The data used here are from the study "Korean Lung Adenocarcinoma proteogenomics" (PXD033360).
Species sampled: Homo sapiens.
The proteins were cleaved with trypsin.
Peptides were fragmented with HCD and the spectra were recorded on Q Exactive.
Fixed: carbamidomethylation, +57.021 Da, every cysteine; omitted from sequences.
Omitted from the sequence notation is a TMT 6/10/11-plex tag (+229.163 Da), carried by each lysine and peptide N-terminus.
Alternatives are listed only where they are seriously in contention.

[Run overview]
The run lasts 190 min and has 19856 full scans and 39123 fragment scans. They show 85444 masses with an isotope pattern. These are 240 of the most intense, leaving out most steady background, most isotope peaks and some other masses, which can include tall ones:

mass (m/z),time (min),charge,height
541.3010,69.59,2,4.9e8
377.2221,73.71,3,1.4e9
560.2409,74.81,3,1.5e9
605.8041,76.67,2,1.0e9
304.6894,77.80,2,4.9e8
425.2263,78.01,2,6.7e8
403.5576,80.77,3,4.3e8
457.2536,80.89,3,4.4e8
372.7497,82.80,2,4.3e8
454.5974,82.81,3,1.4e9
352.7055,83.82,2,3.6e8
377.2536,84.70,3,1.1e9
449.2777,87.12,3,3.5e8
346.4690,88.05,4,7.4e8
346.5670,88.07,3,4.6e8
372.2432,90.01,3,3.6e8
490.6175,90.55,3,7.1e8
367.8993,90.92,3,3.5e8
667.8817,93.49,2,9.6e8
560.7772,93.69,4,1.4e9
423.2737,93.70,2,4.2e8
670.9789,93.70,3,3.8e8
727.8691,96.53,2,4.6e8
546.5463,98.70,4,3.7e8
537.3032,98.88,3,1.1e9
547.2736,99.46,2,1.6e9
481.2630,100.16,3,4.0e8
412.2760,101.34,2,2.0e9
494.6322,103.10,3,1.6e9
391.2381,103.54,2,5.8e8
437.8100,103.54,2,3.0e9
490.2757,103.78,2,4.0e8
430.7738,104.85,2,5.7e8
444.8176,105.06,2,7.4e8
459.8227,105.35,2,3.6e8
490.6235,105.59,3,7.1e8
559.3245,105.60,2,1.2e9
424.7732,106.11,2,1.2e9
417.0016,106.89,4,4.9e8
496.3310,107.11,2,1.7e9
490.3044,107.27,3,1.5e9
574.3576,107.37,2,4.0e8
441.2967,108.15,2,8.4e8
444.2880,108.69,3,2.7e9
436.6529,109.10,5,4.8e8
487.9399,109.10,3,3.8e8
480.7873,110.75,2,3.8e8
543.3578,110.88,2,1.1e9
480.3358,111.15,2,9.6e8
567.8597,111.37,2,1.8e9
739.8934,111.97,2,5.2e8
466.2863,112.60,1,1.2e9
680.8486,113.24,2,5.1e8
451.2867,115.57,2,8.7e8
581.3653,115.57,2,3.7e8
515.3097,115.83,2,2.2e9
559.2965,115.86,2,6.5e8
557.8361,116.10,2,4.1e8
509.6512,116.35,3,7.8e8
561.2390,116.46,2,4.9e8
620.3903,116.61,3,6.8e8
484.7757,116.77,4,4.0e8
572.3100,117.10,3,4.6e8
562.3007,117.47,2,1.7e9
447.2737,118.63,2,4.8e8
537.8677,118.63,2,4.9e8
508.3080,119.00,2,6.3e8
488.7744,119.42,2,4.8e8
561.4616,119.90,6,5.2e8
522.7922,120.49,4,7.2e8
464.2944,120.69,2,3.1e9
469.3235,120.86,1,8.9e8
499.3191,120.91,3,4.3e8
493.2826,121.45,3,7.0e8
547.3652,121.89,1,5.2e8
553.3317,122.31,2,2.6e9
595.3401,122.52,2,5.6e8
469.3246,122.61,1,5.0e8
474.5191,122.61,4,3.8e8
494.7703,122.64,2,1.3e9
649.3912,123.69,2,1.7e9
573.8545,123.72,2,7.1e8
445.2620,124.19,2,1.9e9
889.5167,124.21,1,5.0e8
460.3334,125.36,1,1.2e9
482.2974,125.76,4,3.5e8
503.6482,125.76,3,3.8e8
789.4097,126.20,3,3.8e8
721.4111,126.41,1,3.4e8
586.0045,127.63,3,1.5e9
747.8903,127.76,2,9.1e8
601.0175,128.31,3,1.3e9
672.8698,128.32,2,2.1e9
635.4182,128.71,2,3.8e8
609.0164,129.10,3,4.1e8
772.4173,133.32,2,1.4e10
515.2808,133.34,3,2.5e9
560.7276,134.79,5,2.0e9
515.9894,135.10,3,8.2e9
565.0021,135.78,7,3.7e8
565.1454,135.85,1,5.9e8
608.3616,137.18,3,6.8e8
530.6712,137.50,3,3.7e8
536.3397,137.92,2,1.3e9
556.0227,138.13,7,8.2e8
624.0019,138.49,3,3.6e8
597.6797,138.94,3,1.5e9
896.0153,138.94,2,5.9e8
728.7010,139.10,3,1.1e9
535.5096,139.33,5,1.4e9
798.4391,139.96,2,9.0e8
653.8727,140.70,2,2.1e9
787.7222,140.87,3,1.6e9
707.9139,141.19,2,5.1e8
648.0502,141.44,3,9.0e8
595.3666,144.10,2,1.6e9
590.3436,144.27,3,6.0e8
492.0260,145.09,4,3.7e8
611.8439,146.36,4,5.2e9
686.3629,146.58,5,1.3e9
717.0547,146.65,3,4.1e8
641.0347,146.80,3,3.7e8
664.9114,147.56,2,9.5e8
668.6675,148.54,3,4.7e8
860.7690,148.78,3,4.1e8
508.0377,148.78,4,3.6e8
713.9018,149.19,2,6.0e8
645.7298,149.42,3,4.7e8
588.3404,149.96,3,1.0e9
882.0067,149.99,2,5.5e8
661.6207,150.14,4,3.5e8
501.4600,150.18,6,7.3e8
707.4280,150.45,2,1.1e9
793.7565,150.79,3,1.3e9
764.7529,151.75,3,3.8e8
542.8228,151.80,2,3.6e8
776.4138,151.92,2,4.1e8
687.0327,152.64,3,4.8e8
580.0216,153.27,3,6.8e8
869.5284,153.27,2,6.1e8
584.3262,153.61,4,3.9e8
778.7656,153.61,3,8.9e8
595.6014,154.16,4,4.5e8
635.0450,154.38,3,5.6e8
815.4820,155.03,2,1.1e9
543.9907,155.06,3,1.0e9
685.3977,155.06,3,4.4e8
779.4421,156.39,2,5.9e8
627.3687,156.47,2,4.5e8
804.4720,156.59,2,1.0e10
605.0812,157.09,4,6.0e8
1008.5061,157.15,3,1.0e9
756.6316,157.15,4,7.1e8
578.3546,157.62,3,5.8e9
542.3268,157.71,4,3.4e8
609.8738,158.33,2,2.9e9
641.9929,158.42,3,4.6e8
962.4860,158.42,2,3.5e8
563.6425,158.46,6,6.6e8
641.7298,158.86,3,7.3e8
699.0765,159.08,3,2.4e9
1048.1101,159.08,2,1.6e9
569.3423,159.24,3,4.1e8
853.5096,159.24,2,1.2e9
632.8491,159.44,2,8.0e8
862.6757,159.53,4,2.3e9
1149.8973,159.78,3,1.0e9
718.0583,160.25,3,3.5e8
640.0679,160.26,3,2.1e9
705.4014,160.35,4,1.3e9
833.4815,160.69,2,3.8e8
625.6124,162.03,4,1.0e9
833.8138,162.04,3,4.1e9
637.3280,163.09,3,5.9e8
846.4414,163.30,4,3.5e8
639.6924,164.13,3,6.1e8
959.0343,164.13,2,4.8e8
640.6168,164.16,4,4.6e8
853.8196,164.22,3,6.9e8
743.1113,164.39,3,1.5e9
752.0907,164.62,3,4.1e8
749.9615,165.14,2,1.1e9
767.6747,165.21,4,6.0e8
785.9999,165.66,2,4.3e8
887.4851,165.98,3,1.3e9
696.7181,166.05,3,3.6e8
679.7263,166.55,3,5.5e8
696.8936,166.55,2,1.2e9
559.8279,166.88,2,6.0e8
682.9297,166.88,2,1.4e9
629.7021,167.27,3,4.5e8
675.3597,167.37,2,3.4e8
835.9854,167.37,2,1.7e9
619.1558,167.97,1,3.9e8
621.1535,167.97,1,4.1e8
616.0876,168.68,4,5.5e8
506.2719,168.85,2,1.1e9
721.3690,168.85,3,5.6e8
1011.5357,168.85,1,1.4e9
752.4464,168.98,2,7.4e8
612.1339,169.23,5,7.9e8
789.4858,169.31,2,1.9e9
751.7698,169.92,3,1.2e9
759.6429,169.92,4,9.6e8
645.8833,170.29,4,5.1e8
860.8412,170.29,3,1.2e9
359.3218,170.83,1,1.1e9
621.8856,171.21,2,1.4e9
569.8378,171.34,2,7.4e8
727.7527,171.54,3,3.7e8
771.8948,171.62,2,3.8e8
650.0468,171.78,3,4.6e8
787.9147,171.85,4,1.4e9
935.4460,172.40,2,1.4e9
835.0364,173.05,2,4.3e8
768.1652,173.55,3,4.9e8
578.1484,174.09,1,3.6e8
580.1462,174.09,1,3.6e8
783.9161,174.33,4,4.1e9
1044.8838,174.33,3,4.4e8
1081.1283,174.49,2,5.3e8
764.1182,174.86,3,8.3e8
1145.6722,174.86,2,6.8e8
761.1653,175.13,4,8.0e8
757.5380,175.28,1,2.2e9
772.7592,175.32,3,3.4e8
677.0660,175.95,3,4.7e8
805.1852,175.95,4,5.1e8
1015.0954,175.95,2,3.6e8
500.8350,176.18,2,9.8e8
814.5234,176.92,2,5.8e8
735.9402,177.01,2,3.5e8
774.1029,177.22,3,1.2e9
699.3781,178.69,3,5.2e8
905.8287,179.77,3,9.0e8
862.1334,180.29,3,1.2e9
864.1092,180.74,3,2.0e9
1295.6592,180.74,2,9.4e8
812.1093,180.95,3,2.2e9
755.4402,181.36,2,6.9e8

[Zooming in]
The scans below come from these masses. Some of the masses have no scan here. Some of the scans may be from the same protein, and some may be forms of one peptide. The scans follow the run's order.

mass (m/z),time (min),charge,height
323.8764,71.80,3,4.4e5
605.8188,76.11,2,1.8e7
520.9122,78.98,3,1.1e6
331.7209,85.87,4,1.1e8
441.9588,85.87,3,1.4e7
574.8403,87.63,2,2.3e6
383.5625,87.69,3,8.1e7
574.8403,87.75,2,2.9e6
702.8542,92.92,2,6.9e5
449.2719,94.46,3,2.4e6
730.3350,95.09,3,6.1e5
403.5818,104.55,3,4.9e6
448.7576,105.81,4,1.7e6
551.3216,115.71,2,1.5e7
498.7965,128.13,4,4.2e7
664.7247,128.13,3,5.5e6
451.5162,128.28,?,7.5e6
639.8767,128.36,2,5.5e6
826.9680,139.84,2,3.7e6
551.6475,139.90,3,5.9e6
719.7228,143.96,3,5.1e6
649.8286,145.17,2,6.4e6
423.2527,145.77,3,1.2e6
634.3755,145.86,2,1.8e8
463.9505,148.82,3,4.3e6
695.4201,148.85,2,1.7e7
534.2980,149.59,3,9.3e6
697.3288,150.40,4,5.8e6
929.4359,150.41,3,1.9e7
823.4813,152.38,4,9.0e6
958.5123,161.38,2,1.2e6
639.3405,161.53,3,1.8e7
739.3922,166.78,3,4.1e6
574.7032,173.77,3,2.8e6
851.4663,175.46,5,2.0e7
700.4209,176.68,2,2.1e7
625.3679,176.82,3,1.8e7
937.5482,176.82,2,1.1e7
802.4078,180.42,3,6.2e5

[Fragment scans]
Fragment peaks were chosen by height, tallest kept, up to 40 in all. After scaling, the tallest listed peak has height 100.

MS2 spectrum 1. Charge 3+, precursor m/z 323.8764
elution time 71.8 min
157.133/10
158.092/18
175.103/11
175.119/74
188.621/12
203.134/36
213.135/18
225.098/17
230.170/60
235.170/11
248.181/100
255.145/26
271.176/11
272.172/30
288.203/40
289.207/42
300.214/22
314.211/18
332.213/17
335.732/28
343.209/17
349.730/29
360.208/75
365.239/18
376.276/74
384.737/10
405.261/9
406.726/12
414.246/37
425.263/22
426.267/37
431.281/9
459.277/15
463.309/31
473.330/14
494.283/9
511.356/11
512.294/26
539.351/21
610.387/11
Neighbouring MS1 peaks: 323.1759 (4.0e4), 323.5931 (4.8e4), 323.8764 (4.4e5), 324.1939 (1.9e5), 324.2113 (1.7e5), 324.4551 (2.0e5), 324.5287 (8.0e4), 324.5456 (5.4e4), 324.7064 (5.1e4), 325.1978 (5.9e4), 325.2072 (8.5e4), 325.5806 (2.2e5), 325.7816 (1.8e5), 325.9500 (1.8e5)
Suggested sequence: RGLAAPR
Probability correct: 99%
Could also be: none
Matched peaks: 158.09: y1-NH3+, 175.12: y1+, 230.17: tag ion, 255.15: y2-NH3+, 272.17: y2+, 314.21: b4++, 343.21: y3+, 349.73: b5++, 414.25: y4+, 426.27: b2-NH3+, 539.35: b3-NH3+, 610.39: b4-NH3+

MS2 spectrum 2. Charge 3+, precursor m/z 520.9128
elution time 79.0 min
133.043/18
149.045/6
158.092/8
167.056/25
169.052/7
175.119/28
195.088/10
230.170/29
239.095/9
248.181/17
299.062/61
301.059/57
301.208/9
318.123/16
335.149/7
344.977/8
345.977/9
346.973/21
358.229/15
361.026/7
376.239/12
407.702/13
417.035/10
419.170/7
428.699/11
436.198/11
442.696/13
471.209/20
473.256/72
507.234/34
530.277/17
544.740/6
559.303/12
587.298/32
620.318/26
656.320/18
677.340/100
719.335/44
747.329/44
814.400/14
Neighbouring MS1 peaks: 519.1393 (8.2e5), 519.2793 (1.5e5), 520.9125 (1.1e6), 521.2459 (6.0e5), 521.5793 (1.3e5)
Suggested sequence: AGN[Deamidated]GGCHGLATCR
Probability correct: 99%
Could also be: none
Matched peaks: 133.04: immonium C(cam), 158.09: y1-NH3+, 175.12: y1+, 195.09: int HG, 230.17: tag ion, 301.21: b1+, 318.12: y2-NH3+, 335.15: y2+, 358.23: b2+, 407.70: y7++, 419.17: y3-NH3+, 436.20: y3+, 442.70: b7++, 471.21: b8++, 473.26: b3+, 507.23: y4+, 530.28: b4+, 544.74: y10++, 559.30: a5+, 587.30: b5+, 620.32: y5+, 677.34: y6+, 719.34: a6+, 747.33: b6+, 814.40: y7+

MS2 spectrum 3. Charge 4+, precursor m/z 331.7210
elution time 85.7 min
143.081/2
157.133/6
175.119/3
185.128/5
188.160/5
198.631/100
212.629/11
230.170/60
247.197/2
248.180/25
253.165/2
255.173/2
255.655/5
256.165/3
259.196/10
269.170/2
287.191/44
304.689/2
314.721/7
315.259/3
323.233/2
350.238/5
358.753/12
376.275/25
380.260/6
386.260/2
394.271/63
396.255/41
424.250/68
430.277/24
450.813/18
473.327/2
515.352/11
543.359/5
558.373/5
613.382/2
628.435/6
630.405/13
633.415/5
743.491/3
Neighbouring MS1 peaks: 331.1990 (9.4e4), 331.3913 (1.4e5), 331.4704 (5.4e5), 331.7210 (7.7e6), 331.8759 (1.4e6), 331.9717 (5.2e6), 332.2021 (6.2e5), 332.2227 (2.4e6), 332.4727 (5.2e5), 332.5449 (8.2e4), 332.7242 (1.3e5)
Suggested sequence: GHIAALRK
Probability correct: 99%
Could also be: none
Matched peaks: 143.08: int AA, 157.13: int IA-CO, 185.13: int IA, 212.63: b2++, 230.17: tag ion, 256.17: int IAA, 259.20: a1+, 269.17: b3++, 287.19: b1+, 304.69: b4++, 314.72: y3-NH3++, 323.23: y3++, 350.24: y4-NH3++, 358.75: y4++, 376.28: y1+, 394.27: y5++, 396.26: a2+, 424.25: b2+, 450.81: y6++, 515.35: y2-NH3+, 628.44: y3-NH3+

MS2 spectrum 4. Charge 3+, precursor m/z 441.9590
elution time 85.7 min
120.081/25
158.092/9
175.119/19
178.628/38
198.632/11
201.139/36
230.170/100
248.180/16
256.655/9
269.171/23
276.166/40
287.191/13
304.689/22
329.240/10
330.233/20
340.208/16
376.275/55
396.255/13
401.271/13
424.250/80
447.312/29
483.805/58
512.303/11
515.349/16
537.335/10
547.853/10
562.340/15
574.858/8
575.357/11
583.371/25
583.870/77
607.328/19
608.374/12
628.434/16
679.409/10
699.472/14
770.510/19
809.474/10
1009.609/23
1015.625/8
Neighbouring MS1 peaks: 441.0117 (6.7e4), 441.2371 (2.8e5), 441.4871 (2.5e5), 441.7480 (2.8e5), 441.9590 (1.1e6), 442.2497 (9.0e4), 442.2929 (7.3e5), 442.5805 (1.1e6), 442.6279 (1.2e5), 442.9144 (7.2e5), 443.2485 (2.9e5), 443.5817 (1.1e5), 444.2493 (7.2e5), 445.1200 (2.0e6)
The same neutral mass as scan 3, in a different charge state and at about the same time. The peaks in common include scan 3's b1+, b2+, b3++, b4++ and y1+.
Suggested sequence: GHIAALRK
Probability correct: 99%
Could also be: none
Matched peaks: 230.17: tag ion, 269.17: b3++, 287.19: b1+, 304.69: b4++, 340.21: b5++, 376.28: y1+, 396.26: a2+, 424.25: b2+, 515.35: y2-NH3+, 537.34: b3+, 608.37: b4+, 628.43: y3-NH3+, 679.41: b5+, 699.47: y4-NH3+, 770.51: y5-NH3+

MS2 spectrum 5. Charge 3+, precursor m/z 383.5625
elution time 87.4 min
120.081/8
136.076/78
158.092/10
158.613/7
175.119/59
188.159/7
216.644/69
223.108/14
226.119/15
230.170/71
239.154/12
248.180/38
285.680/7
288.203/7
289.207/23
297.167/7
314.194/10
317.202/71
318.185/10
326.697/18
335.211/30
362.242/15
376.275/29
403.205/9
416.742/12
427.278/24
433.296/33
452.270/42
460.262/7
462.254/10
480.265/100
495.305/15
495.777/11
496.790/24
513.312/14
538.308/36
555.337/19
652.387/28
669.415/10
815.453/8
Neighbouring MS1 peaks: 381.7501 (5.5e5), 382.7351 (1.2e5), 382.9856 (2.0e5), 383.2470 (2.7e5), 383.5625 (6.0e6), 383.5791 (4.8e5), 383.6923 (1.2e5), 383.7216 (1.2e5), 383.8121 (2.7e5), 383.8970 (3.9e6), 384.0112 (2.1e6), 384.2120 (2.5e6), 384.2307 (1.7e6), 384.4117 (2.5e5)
Suggested sequence: SYPQLRR
Probability correct: 90%
Could also be: none
Matched peaks: 136.08: immonium Y, 158.09: y1-NH3+, 175.12: y1+, 226.12: int PQ, 230.17: tag ion, 289.21: a1+, 314.19: y2-NH3+, 317.20: b1+, 326.70: y5-NH3++, 335.21: y5++, 416.74: y6++, 427.28: y3-NH3+, 452.27: a2+, 462.25: b2-H2O+, 480.27: b2+, 495.31: int PQLR, 555.34: y4-NH3+, 652.39: y5-NH3+, 669.42: y5+, 815.45: y6-NH3+

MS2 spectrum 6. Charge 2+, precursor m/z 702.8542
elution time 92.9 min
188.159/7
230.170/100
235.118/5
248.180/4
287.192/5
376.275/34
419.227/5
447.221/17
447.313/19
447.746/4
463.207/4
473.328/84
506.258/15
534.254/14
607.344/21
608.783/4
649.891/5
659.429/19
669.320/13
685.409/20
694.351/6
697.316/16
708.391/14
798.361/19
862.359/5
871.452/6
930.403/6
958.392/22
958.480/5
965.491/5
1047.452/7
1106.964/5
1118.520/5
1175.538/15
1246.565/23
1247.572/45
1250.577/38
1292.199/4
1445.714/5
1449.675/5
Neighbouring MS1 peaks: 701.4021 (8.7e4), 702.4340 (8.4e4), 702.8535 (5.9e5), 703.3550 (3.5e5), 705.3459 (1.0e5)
Suggested sequence: GCSYTCAK
Probability correct: 99%
Could also be: none
Matched peaks: 230.17: tag ion, 287.19: b1+, 376.28: y1+, 419.23: a2+, 447.22: b2+, 447.31: y2+, 506.26: a3+, 534.25: b3+, 607.34: y3+, 669.32: a4+, 697.32: b4+, 708.39: y4+, 798.36: b5+, 871.45: y5+, 930.40: a6+, 958.39: b6+, 958.48: y6+, 1118.52: y7+

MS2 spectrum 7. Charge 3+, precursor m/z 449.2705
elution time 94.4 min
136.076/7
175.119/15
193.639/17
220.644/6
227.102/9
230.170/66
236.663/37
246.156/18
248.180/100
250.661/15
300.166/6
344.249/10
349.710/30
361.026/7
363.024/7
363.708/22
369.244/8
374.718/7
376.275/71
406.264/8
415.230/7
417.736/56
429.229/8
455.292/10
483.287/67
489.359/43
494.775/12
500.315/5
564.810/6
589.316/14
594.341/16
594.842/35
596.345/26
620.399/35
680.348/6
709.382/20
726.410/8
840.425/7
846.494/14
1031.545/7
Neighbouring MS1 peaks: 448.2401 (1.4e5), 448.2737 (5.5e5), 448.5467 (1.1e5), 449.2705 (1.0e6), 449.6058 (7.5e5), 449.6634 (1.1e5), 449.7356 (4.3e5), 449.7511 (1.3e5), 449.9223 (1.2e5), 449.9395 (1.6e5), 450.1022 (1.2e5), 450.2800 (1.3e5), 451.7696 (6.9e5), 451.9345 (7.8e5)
Suggested sequence: RNPEMLK
Probability correct: 99%
Could also be: none
Matched peaks: 193.64: b1++, 230.17: tag ion, 250.66: b2++, 363.71: b4++, 376.28: y1+, 429.23: b5++, 483.29: b2-NH3+, 489.36: y2+, 500.32: b2+, 620.40: y3+, 709.38: b4-NH3+, 726.41: b4+, 840.43: b5-NH3+, 846.49: y5+

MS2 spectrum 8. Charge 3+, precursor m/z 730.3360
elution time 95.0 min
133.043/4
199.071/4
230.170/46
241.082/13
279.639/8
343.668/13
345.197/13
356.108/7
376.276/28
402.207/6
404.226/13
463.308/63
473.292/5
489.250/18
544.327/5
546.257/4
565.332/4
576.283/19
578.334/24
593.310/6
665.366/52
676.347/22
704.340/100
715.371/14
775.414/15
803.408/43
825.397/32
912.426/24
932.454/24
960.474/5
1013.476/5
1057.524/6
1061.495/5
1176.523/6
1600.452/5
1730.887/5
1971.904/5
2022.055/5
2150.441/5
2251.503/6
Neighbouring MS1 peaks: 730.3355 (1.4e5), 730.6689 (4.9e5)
Suggested sequence: DSGSQVEEDTSCSDSK
Probability correct: 99%
Could also be: none
Matched peaks: 133.04: immonium C(cam), 230.17: tag ion, 345.20: b1+, 376.28: y1+, 463.31: y2+, 489.25: b3+, 576.28: b4+, 578.33: y3+, 665.37: y4+, 676.35: a5+, 704.34: b5+, 775.41: a6+, 803.41: b6+, 825.40: y5+, 912.43: y6+, 932.45: b7+, 1013.48: y7+, 1061.50: b8+, 1176.52: b9+

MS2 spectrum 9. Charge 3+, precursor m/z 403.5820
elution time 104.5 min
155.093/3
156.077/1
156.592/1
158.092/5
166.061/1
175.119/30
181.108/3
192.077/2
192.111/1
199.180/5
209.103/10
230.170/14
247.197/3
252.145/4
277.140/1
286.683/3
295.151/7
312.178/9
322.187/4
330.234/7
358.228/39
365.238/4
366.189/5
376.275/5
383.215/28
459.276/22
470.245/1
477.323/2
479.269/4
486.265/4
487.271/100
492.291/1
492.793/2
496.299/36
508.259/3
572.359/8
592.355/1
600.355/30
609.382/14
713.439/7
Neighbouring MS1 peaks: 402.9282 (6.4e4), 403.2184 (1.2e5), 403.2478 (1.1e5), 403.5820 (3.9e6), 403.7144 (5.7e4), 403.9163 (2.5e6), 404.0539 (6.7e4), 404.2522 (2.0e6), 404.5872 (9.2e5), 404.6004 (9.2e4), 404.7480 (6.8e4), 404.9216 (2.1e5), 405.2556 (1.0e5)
Suggested sequence: QEILLAHR
Probability correct: 99%
Could also be: none
Matched peaks: 156.59: y2++, 158.09: y1-NH3+, 175.12: y1+, 181.11: int AH-CO, 192.11: y3++, 209.10: int AH, 230.17: tag ion, 295.15: y2-NH3+, 312.18: y2+, 322.19: int LAH, 330.23: a1+, 358.23: b1+, 366.19: y3-NH3+, 383.22: y3+, 459.28: a2+, 470.25: b2-NH3+, 479.27: y4-NH3+, 487.27: b2+, 496.30: y4+, 572.36: a3+, 592.36: y5-NH3+, 600.36: b3+, 609.38: y5+, 713.44: b4+

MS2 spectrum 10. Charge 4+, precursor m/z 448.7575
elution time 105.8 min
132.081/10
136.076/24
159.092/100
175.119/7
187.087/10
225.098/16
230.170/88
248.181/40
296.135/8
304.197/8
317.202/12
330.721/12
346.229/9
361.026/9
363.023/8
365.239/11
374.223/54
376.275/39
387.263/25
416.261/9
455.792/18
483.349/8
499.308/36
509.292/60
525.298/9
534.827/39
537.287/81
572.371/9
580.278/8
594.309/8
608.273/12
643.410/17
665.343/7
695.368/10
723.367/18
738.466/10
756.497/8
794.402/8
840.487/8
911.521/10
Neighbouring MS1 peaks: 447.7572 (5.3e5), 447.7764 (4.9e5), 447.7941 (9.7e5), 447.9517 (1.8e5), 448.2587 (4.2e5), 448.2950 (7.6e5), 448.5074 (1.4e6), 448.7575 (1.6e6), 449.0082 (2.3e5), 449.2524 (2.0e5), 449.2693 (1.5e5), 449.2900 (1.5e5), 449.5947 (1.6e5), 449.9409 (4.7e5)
Suggested sequence: SGYWASHLAGRK at M+1
Probability correct: 99%
Could also be: none
Matched peaks: 136.08: immonium Y, 159.09: immonium W, 225.10: int SH, 230.17: tag ion, 296.14: int ASH, 304.20: y6+++, 317.20: b1+, 330.72: y4++, 346.23: a2+, 374.22: b2+, 376.28: y1+, 387.26: y5++, 455.79: y6++, 499.31: y7++, 509.29: a3+, 534.83: y8++, 537.29: b3+, 572.37: y3-NH3+, 643.41: y4-NH3+, 695.37: a4+, 723.37: b4+, 756.50: y5-NH3+, 794.40: b5+

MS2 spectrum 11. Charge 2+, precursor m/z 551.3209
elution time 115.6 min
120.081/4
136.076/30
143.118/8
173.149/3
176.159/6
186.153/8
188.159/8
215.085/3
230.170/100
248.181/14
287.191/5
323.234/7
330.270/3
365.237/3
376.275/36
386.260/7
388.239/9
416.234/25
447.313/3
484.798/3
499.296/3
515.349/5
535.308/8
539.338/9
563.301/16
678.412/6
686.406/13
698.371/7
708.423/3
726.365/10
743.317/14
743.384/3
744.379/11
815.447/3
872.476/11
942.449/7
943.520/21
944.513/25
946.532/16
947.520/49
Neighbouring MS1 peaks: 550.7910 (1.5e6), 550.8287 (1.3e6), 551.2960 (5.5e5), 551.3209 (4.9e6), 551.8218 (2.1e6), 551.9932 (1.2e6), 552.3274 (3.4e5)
Suggested sequence: unidentified

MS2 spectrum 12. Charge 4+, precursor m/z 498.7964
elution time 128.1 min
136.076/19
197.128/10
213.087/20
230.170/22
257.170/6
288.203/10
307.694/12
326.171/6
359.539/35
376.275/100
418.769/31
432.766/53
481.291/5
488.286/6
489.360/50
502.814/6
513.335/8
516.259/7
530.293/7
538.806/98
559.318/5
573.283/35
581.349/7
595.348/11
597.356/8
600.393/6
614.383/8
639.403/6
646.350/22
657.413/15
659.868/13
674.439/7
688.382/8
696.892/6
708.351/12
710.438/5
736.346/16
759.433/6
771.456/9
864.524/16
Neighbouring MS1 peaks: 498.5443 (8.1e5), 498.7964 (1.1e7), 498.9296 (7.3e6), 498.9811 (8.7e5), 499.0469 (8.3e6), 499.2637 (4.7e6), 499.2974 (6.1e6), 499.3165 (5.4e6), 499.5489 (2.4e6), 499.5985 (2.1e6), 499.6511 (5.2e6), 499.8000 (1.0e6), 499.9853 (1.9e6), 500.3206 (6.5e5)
Suggested sequence: LRDLHPDLEGQLK
Probability correct: 99%
Could also be: none
Matched peaks: 213.09: int PD, 230.17: tag ion, 307.69: b3++, 326.17: int PDL, 359.54: b7+++, 376.28: y1+, 432.77: b5++, 481.29: b6++, 489.36: y2+, 530.29: b7-NH3++, 538.81: b7++, 595.35: b8++, 597.36: b3-NH3+, 600.39: y3-NH3+, 614.38: b3+, 657.41: y4-NH3+, 659.87: b9++, 674.44: y4+, 688.38: b10++, 710.44: b4-NH3+, 864.52: b5+
Looks chimeric with: DGNGYISAAELR, charge 3, m/z 498.93; its peaks: 288.20: y2+, 488.29: y4+, 516.26: b3+, 559.32: y5+, 573.28: b4+, 646.35: y6+, 736.35: b5+, 759.43: y7+

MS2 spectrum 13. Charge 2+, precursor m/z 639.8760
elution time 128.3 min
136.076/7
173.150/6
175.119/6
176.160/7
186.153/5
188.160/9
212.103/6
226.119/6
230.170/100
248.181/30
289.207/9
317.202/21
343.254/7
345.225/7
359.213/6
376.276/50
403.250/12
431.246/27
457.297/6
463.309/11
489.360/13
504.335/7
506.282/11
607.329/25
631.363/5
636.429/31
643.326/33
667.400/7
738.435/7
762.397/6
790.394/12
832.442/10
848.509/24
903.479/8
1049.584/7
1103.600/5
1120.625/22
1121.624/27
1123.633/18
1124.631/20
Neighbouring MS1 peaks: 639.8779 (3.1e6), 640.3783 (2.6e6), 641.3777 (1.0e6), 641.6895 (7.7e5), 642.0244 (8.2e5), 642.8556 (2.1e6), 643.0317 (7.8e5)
Suggested sequence: SNPDFLK
Probability correct: 99%
Could also be: none
Matched peaks: 230.17: tag ion, 289.21: a1+, 317.20: b1+, 376.28: y1+, 403.25: a2+, 431.25: b2+, 489.36: y2+, 631.36: precursor-NH3++, 636.43: y3+, 643.33: b4+, 762.40: a5+, 790.39: b5+, 848.51: y5+, 903.48: b6+

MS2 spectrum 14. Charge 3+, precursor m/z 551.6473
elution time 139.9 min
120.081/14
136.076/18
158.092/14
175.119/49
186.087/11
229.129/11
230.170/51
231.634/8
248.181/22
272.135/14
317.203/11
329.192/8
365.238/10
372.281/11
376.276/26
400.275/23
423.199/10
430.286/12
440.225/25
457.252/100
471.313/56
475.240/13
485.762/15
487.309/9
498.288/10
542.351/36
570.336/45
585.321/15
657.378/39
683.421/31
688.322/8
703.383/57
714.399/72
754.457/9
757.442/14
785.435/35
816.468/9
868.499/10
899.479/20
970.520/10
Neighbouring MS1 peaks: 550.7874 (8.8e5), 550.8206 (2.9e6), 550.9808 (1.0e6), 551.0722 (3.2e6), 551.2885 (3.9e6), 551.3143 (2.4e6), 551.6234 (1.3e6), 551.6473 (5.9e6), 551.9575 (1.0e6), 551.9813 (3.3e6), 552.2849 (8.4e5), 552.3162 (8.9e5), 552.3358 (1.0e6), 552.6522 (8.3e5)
Suggested sequence: GIAADGANALLPANR
Probability correct: 99%
Could also be: none
Matched peaks: 158.09: y1-NH3+, 175.12: y1+, 186.09: int AN, 229.13: y4++, 230.17: tag ion, 272.14: y2-NH3+, 372.28: a2+, 400.28: b2+, 440.23: y4-NH3+, 457.25: y4+, 471.31: b3+, 542.35: b4+, 570.34: y5+, 657.38: b5+, 683.42: y6+, 714.40: b6+, 754.46: y7+, 757.44: a7+, 785.44: b7+, 868.50: y8+, 899.48: b8+, 970.52: b9+

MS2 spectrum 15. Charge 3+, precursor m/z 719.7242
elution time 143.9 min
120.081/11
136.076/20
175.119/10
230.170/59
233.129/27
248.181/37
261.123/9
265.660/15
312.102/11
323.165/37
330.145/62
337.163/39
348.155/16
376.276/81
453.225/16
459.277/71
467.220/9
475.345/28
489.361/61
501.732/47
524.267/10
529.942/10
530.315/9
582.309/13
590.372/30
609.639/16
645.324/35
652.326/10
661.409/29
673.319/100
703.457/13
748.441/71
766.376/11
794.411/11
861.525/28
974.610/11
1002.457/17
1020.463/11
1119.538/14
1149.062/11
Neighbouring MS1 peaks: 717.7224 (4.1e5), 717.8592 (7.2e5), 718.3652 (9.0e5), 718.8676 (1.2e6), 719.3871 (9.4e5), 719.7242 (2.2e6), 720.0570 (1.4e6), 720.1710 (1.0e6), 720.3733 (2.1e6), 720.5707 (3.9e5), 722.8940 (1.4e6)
Suggested sequence: unidentified

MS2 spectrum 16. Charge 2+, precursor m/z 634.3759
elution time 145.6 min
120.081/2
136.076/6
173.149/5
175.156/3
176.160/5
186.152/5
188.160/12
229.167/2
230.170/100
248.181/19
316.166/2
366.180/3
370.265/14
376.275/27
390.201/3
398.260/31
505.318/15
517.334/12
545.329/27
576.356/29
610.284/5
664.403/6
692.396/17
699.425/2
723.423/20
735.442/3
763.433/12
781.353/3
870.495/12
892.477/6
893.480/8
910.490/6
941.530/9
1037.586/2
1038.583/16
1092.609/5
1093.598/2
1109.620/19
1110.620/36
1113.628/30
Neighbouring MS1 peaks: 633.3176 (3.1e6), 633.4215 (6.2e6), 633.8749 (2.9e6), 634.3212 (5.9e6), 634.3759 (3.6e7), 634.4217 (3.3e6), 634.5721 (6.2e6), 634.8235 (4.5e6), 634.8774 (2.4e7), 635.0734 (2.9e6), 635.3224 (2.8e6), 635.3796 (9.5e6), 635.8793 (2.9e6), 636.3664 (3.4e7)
Suggested sequence: PAFFAEK
Probability correct: 99%
Could also be: none
Matched peaks: 120.08: immonium F, 230.17: tag ion, 366.18: int AFF, 370.27: a2+, 376.28: y1+, 398.26: b2+, 505.32: y2+, 517.33: a3+, 545.33: b3+, 576.36: y3+, 664.40: a4+, 692.40: b4+, 723.42: y4+, 735.44: a5+, 763.43: b5+, 870.50: y5+, 892.48: b6+, 941.53: y6+

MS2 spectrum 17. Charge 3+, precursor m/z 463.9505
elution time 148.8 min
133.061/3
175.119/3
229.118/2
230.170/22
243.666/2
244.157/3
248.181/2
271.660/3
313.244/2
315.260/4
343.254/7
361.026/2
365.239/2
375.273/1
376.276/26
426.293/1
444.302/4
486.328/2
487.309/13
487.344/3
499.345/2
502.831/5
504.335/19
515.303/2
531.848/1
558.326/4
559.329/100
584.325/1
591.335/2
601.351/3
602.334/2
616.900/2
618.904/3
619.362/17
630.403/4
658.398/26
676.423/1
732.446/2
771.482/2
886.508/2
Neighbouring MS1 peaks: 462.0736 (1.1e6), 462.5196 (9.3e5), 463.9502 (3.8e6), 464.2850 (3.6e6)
Suggested sequence: ITDVLDQK
Probability correct: 99%
Could also be: none
Matched peaks: 229.12: int LD, 230.17: tag ion, 244.16: y2-NH3++, 315.26: a1+, 343.25: b1+, 376.28: y1+, 426.29: b2-H2O+, 444.30: b2+, 486.33: y2-H2O+, 487.31: y2-NH3+, 504.34: y2+, 559.33: b3+, 601.35: y3-H2O+, 602.33: y3-NH3+, 619.36: y3+, 630.40: a4+, 658.40: b4+, 732.45: y4+, 771.48: b5+, 886.51: b6+

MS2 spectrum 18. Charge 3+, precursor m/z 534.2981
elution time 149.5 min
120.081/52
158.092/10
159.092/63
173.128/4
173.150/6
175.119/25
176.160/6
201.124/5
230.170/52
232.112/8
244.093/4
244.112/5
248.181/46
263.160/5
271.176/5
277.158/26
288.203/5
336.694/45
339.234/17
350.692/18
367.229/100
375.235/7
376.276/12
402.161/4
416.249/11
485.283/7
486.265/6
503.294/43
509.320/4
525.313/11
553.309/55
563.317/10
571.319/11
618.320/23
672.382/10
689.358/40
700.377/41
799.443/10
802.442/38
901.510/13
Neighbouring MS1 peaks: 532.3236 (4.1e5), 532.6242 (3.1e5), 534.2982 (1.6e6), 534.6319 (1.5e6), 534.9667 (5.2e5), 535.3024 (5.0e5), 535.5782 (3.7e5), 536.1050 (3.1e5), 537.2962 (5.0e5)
Suggested sequence: HWFVLADQSLR
Probability correct: 99%
Could also be: none
Matched peaks: 120.08: immonium F, 158.09: y1-NH3+, 159.09: immonium W, 173.13: int SL-CO, 175.12: y1+, 201.12: int SL, 230.17: tag ion, 244.09: int DQ, 271.18: y2-NH3+, 277.16: b2++, 288.20: y2+, 339.23: a1+, 350.69: b3++, 367.23: b1+, 375.24: y3+, 402.16: int ADQS, 485.28: y4-H2O+, 486.27: y4-NH3+, 503.29: y4+, 525.31: a2+, 553.31: b2+, 618.32: y5+, 672.38: a3+, 689.36: y6+, 700.38: b3+, 799.44: b4+, 802.44: y7+, 901.51: y8+

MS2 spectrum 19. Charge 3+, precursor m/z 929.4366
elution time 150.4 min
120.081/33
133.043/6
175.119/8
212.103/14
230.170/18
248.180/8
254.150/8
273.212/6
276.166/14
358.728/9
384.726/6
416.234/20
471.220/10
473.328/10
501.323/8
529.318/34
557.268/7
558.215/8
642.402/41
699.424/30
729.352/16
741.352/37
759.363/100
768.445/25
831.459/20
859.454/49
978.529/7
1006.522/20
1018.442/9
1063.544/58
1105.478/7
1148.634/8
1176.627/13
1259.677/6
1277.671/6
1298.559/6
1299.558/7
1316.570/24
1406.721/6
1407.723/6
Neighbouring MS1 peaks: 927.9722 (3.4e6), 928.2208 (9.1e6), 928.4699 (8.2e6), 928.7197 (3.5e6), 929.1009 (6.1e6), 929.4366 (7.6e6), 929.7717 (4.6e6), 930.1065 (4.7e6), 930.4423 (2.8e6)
Suggested sequence: GELLGCFGLTEPNSGSDPSSM[Oxidation]ETR
Probability correct: 90%
Could also be: none
Matched peaks: 120.08: immonium F, 133.04: immonium C(cam), 175.12: y1+, 212.10: int PN, 230.17: tag ion, 276.17: y2+, 416.23: b2+, 501.32: a3+, 529.32: b3+, 558.22: int PNSGSD, 642.40: b4+, 699.42: b5+, 759.36: y7-CH4SO+, 831.46: a6+, 859.45: b6+, 978.53: a7+, 1006.52: b7+, 1018.44: y10-CH4SO+, 1063.54: b8+, 1105.48: y11-CH4SO+, 1148.63: a9+, 1176.63: b9+, 1277.67: b10+, 1316.57: y13-CH4SO+, 1406.72: b11+, 1407.72: b11+ iso1

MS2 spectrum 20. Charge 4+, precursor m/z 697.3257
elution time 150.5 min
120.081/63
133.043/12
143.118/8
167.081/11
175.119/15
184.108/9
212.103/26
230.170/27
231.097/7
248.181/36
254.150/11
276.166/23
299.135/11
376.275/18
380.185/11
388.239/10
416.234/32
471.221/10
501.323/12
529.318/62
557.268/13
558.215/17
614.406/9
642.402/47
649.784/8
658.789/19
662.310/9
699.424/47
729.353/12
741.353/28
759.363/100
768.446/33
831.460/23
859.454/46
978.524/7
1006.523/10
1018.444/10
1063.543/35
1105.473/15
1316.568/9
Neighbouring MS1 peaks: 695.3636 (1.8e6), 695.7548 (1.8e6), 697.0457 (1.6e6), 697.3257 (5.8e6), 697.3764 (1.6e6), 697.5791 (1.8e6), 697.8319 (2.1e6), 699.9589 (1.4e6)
Same neutral mass as scan 19, at another charge and at about the same time. Recurring here: that scan's b3+, b4+, b5+, b6+, b7+, b8+, y1+ and y2+.
Suggested sequence: GELLGCFGLTEPNSGSDPSSM[Oxidation]ETR
Probability correct: 90%
Could also be: none
Matched peaks: 120.08: immonium F, 133.04: immonium C(cam), 175.12: y1+, 184.11: int PN-CO, 212.10: int PN, 230.17: tag ion, 231.10: int TE, 276.17: y2+, 299.14: int PNS, 388.24: a2+, 416.23: b2+, 501.32: a3+, 529.32: b3+, 558.22: int PNSGSD, 614.41: a4+, 642.40: b4+, 662.31: y6-CH4SO+, 699.42: b5+, 759.36: y7-CH4SO+, 831.46: a6+, 859.45: b6+, 978.52: a7+, 1006.52: b7+, 1018.44: y10-CH4SO+, 1063.54: b8+, 1105.47: y11-CH4SO+, 1316.57: y13-CH4SO+

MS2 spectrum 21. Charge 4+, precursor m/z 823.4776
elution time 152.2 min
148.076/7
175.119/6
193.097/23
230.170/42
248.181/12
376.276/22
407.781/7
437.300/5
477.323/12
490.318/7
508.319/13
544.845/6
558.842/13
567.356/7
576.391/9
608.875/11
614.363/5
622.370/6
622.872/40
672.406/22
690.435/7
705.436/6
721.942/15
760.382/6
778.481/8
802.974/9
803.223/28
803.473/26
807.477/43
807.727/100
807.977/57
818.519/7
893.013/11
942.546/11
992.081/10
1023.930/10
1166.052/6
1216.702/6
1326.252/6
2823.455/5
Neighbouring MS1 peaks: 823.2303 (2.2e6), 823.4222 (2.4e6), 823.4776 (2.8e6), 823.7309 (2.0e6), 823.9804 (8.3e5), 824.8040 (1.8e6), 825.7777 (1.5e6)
Suggested sequence: KLNSNTQVVLLSATM[Oxidation]PSDVLEVTK
Probability correct: 98%
Could also be: none
Matched peaks: 230.17: tag ion, 376.28: y1+, 407.78: b3++, 477.32: y2+, 508.32: b5++, 558.84: b6++, 576.39: y3+, 614.36: b7-NH3++, 622.87: b7++, 672.41: b8++, 705.44: y4+, 721.94: b9++, 778.48: b10++, 807.48: precursor-CH4SO++++, 807.73: precursor-CH4SO++++ iso1, 807.98: precursor-CH4SO++++ iso2, 818.52: y5+, 1216.70: y9+

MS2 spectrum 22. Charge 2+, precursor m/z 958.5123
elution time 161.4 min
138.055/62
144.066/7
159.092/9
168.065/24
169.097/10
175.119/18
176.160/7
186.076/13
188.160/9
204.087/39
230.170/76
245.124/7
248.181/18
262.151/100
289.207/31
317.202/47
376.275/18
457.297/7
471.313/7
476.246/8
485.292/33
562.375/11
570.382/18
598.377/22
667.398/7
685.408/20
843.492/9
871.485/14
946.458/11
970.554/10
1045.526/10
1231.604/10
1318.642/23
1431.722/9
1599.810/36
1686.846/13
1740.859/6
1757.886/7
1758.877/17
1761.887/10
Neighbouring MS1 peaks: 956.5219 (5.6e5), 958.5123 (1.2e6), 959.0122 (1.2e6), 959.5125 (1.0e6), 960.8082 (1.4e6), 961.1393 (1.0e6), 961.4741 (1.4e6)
Suggested sequence: SPAISWVNNLEVDSR
Probability correct: 90%
Could also be: none
Matched peaks: 159.09: immonium W, 169.10: int PA, 175.12: y1+, 230.17: tag ion, 245.12: y2-NH3+, 262.15: y2+, 289.21: a1+, 317.20: b1+, 457.30: a3+, 476.25: y4+, 485.29: b3+, 570.38: a4+, 598.38: b4+, 667.40: b5-H2O+, 685.41: b5+, 843.49: a6+, 871.49: b6+, 946.46: y8+, 970.55: b7+, 1045.53: y9+, 1231.60: y10+, 1318.64: y11+, 1431.72: y12+, 1599.81: y14+

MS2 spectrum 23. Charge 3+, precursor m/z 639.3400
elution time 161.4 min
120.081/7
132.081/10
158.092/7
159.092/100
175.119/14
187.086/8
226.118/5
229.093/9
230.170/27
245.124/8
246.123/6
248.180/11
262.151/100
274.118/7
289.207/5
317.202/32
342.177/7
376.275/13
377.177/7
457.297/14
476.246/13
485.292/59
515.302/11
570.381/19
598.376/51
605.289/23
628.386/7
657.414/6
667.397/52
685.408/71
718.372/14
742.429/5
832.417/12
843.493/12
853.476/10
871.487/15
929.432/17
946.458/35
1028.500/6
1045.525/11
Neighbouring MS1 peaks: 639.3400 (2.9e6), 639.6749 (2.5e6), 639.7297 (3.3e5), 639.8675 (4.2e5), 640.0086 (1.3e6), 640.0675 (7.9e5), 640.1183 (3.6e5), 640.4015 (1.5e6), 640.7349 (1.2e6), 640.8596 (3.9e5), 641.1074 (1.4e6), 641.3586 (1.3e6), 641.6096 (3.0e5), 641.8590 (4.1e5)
Same neutral mass as scan 22, at another charge and at about the same time. Shared peaks include scan 22's b4+, b5+, b6+, y1+, y2+, y4+, y8+ and y9+.
Suggested sequence: SPAISWVNNLEVDSR
Probability correct: 99%
Could also be: none
Matched peaks: 158.09: y1-NH3+, 159.09: immonium W, 175.12: y1+, 229.09: int NN, 230.17: tag ion, 245.12: y2-NH3+, 246.12: int SW-CO, 262.15: y2+, 274.12: int SW, 289.21: a1+, 317.20: b1+, 342.18: int NNL, 377.18: y3+, 457.30: a3+, 476.25: y4+, 485.29: b3+, 570.38: a4+, 598.38: b4+, 605.29: y5+, 657.41: a5+, 667.40: b5-H2O+, 685.41: b5+, 718.37: y6+, 832.42: y7+, 843.49: a6+, 853.48: b6-H2O+, 871.49: b6+, 929.43: y8-NH3+, 946.46: y8+, 1028.50: y9-NH3+, 1045.53: y9+

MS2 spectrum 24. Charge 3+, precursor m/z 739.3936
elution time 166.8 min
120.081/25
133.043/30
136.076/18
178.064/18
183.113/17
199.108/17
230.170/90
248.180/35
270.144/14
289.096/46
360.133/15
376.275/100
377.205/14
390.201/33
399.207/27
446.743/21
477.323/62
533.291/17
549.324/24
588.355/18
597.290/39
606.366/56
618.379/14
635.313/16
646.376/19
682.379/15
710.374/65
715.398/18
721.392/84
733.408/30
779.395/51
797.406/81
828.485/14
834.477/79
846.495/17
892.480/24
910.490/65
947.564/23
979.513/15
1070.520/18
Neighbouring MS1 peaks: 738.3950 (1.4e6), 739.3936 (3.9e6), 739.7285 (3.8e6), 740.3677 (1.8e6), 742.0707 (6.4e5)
Suggested sequence: M[Oxidation]YGISLCQAILDETK
Probability correct: 99%
Could also be: none
Matched peaks: 133.04: immonium C(cam), 136.08: immonium Y, 230.17: tag ion, 289.10: int CQ, 360.13: int CQA, 376.28: y1+, 377.21: b1+, 477.32: y2+, 533.29: b3-CH4SO+, 588.36: y3-H2O+, 597.29: b3+, 606.37: y3+, 646.38: b4-CH4SO+, 682.38: a4+, 710.37: b4+, 721.39: y4+, 733.41: b5-CH4SO+, 779.40: b5-H2O+, 797.41: b5+, 834.48: y5+, 846.50: b6-CH4SO+, 892.48: b6-H2O+, 910.49: b6+, 947.56: y6+, 1070.52: b7+

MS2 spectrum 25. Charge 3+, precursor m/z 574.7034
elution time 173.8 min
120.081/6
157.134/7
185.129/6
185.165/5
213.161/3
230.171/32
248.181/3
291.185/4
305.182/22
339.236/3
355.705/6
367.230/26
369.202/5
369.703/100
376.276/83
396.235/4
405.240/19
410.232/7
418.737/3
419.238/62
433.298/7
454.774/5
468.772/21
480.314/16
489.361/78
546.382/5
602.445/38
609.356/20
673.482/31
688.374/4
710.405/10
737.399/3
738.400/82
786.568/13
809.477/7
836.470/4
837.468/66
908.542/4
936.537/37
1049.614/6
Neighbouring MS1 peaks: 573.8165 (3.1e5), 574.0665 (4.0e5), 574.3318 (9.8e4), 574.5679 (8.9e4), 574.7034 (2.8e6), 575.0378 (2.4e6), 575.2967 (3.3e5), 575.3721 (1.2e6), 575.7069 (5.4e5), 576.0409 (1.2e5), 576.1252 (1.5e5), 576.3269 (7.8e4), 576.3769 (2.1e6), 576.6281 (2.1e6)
Suggested sequence: HLEEVVLALLK
Probability correct: 99%
Could also be: none
Matched peaks: 157.13: int LA-CO, 185.13: int LA, 185.17: int VL-CO, 213.16: int VL, 230.17: tag ion, 305.18: b3++, 339.24: a1+, 367.23: b1+, 369.70: b4++, 376.28: y1+, 410.23: b5-H2O++, 419.24: b5++, 468.77: b6++, 480.31: b2+, 489.36: y2+, 602.45: y3+, 609.36: b3+, 673.48: y4+, 710.41: a4+, 738.40: b4+, 786.57: y5+, 809.48: a5+, 837.47: b5+, 908.54: a6+, 936.54: b6+, 1049.61: b7+

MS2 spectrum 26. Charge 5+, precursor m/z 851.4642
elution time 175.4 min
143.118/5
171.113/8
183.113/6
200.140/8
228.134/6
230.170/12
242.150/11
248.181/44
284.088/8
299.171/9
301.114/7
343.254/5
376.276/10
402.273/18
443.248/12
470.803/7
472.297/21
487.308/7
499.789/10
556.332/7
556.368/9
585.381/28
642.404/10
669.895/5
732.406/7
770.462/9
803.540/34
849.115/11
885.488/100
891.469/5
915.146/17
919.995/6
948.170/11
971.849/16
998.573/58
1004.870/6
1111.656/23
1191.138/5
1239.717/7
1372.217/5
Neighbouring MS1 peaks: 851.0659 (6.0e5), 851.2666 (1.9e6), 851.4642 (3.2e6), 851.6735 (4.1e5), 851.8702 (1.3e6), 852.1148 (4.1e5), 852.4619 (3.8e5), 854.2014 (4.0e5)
Suggested sequence: unassigned

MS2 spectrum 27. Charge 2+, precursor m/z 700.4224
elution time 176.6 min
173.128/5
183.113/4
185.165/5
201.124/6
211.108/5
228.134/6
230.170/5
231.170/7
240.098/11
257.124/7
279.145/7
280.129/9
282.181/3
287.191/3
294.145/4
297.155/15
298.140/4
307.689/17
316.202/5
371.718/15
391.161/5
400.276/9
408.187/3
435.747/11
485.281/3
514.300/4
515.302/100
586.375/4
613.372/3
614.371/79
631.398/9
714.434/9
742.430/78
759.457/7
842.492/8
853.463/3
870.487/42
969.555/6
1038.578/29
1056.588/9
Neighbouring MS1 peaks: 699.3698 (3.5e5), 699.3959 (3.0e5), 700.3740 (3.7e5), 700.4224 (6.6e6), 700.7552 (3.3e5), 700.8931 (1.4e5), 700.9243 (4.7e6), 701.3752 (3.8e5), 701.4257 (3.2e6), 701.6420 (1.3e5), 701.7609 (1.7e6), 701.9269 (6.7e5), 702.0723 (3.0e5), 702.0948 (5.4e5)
Suggested sequence: GIDVQQVSLVI
Probability correct: 99%
Could also be: none
Matched peaks: 173.13: int SL-CO, 183.11: int SL-H2O, 201.12: int SL, 228.13: int VQ, 230.17: tag ion, 231.17: y2+, 257.12: int QQ, 287.19: b1+, 400.28: b2+, 515.30: b3+, 586.38: a4+, 614.37: b4+, 714.43: a5+, 742.43: b5+, 842.49: a6+, 853.46: b6-NH3+, 870.49: b6+, 969.56: b7+, 1038.58: b8-H2O+, 1056.59: b8+

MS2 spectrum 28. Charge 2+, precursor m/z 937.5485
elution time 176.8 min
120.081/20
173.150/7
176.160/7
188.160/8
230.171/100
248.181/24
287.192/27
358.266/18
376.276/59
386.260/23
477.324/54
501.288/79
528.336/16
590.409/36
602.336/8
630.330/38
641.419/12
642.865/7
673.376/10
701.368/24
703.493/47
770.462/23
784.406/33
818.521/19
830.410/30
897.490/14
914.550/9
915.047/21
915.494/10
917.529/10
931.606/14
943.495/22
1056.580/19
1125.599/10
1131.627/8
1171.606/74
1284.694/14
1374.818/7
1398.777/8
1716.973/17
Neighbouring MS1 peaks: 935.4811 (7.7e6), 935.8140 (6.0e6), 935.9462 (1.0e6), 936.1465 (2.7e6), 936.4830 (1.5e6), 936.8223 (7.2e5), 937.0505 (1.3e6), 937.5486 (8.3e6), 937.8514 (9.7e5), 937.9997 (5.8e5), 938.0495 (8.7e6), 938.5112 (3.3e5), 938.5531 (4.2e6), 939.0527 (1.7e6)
Suggested sequence: GVDEAT[Formyl]IIDILTK
Probability correct: 90%
Could also be: none
Matched peaks: 230.17: tag ion, 287.19: b1+, 358.27: a2+, 376.28: y1+, 386.26: b2+, 477.32: y2+, 501.29: b3+, 590.41: y3+, 602.34: a4+, 630.33: b4+, 673.38: a5+, 701.37: b5+, 703.49: y4+, 818.52: y5+, 830.41: b6+, 915.49: a7+, 931.61: y6+, 943.50: b7+, 1056.58: b8+, 1171.61: b9+, 1284.69: b10+

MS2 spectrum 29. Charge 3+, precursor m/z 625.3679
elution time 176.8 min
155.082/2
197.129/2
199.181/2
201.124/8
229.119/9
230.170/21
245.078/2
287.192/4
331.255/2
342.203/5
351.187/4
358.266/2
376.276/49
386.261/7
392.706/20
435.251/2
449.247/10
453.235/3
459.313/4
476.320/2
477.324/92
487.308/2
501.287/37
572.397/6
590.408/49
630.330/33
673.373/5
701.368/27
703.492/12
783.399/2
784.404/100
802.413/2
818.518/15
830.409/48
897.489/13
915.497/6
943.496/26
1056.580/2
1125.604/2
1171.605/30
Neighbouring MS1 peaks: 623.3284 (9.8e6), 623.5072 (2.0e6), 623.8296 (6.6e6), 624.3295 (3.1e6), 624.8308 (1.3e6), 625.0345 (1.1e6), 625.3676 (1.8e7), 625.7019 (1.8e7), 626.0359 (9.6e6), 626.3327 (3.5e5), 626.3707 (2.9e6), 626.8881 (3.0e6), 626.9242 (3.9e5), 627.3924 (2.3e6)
Suggested sequence: GVDEAT[Formyl]IIDILTK
Probability correct: 50%
Could also be: none
Matched peaks: 201.12: int ID-CO, 229.12: int ID, 230.17: tag ion, 245.08: int DE, 287.19: b1+, 342.20: int IID, 358.27: a2+, 376.28: y1+, 386.26: b2+, 459.31: y2-H2O+, 477.32: y2+, 501.29: b3+, 572.40: y3-H2O+, 590.41: y3+, 630.33: b4+, 673.37: a5+, 701.37: b5+, 703.49: y4+, 802.41: a6+, 818.52: y5+, 830.41: b6+, 915.50: a7+, 943.50: b7+, 1056.58: b8+, 1171.61: b9+

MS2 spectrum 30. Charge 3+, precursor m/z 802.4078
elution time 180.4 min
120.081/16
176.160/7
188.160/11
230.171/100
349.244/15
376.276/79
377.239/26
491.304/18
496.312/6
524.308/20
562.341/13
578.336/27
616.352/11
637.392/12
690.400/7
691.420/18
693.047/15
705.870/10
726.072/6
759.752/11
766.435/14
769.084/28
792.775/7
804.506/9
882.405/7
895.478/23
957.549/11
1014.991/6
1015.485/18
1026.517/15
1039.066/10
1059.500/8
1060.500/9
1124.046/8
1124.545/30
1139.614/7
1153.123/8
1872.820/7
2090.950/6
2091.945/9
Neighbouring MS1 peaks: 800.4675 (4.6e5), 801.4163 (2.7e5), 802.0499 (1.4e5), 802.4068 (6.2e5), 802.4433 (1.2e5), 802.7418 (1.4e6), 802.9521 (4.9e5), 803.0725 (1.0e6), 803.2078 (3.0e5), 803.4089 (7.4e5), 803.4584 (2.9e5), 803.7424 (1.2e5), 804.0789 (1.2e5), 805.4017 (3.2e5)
Suggested sequence: unknown

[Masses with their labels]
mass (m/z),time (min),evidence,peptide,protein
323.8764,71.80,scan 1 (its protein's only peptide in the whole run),RGLAAPR,TNRC18 (rests on one peptide)
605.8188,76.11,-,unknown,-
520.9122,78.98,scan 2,AGN[Deamidated]GGCHGLATCR,STAB1
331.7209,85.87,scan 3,GHIAALRK,GALE
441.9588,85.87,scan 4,GHIAALRK,GALE
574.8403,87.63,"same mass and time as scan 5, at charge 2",SYPQLRR,ANXA1
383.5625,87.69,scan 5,SYPQLRR,ANXA1
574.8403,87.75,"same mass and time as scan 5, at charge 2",SYPQLRR,ANXA1
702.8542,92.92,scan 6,GCSYTCAK,STAB1
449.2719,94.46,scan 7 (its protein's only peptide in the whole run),RNPEMLK,PTRH2 (rests on one peptide)
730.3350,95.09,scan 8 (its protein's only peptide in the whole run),DSGSQVEEDTSCSDSK,PDE4D (rests on one peptide)
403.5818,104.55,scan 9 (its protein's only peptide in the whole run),QEILLAHR,CIB1 (rests on one peptide)
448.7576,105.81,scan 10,SGYWASHLAGRK at M+1,UGGT1
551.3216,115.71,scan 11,unknown,-
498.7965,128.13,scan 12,LRDLHPDLEGQLK,UGGT1
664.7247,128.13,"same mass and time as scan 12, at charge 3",LRDLHPDLEGQLK,UGGT1
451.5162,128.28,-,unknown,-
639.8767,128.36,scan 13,SNPDFLK,MPRIP
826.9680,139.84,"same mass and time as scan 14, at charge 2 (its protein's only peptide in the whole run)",GIAADGANALLPANR,RPAP3 (rests on one peptide)
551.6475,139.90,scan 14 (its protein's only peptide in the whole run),GIAADGANALLPANR,RPAP3 (rests on one peptide)
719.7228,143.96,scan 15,unknown,-
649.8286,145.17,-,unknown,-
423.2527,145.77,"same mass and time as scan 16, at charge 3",PAFFAEK,ANXA1
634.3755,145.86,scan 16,PAFFAEK,ANXA1
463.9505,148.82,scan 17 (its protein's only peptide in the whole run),ITDVLDQK,RUFY1 (rests on one peptide)
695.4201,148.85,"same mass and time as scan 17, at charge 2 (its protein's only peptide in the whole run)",ITDVLDQK,RUFY1 (rests on one peptide)
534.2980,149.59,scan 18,HWFVLADQSLR,MPRIP
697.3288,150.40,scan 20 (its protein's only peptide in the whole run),GELLGCFGLTEPNSGSDPSSM[Oxidation]ETR,GCDH (rests on one peptide)
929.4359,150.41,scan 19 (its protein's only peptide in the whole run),GELLGCFGLTEPNSGSDPSSM[Oxidation]ETR,GCDH (rests on one peptide)
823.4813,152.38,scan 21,KLNSNTQVVLLSATM[Oxidation]PSDVLEVTK,EIF4A1
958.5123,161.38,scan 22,SPAISWVNNLEVDSR,UGGT1
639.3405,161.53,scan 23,SPAISWVNNLEVDSR,UGGT1
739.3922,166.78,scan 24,M[Oxidation]YGISLCQAILDETK,ANXA1
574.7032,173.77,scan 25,HLEEVVLALLK,ANXA1
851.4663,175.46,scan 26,unknown,-
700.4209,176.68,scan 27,GIDVQQVSLVI,EIF4A1 (or a close relative)
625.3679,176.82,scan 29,GVDEAT[Formyl]IIDILTK (only a guess),"ANXA1, if the peptide is right"
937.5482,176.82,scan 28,GVDEAT[Formyl]IIDILTK,ANXA1
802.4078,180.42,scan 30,unknown,-

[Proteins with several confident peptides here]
- Scans 2 and 6: 2 peptides of Stabilin-1 (STAB1, Q9NY15). These scans cover residues 953-965 and 1306-1313 of its 2570 residues.
- Scans 5, 16, 24, 25 and 28: 5 peptides of Annexin A1 (ANXA1, P04083). These scans cover residues 59-71, 103-113, 229-235, 275-281 and 318-332 of its 346 residues. Scan 29 may belong here too.
- Scans 10, 12, 22 and 23: 3 peptides of UDP-glucose:glycoprotein glucosyltransferase 1 (UGGT1, Q9NYU2). These scans cover residues 290-302, 455-469 and 1400-1411 of its 1555 residues.
- Scans 13 and 18: 2 peptides of Myosin phosphatase Rho-interacting protein (MPRIP, Q6WCQ1). These scans cover residues 406-416 and 993-999 of its 1025 residues.
- Scans 21 and 27: 2 peptides of Eukaryotic initiation factor 4A-I (EIF4A1, P60842). These scans cover residues 202-225 and 335-345 of its 406 residues. 1 of the peptides could also come from a close relative.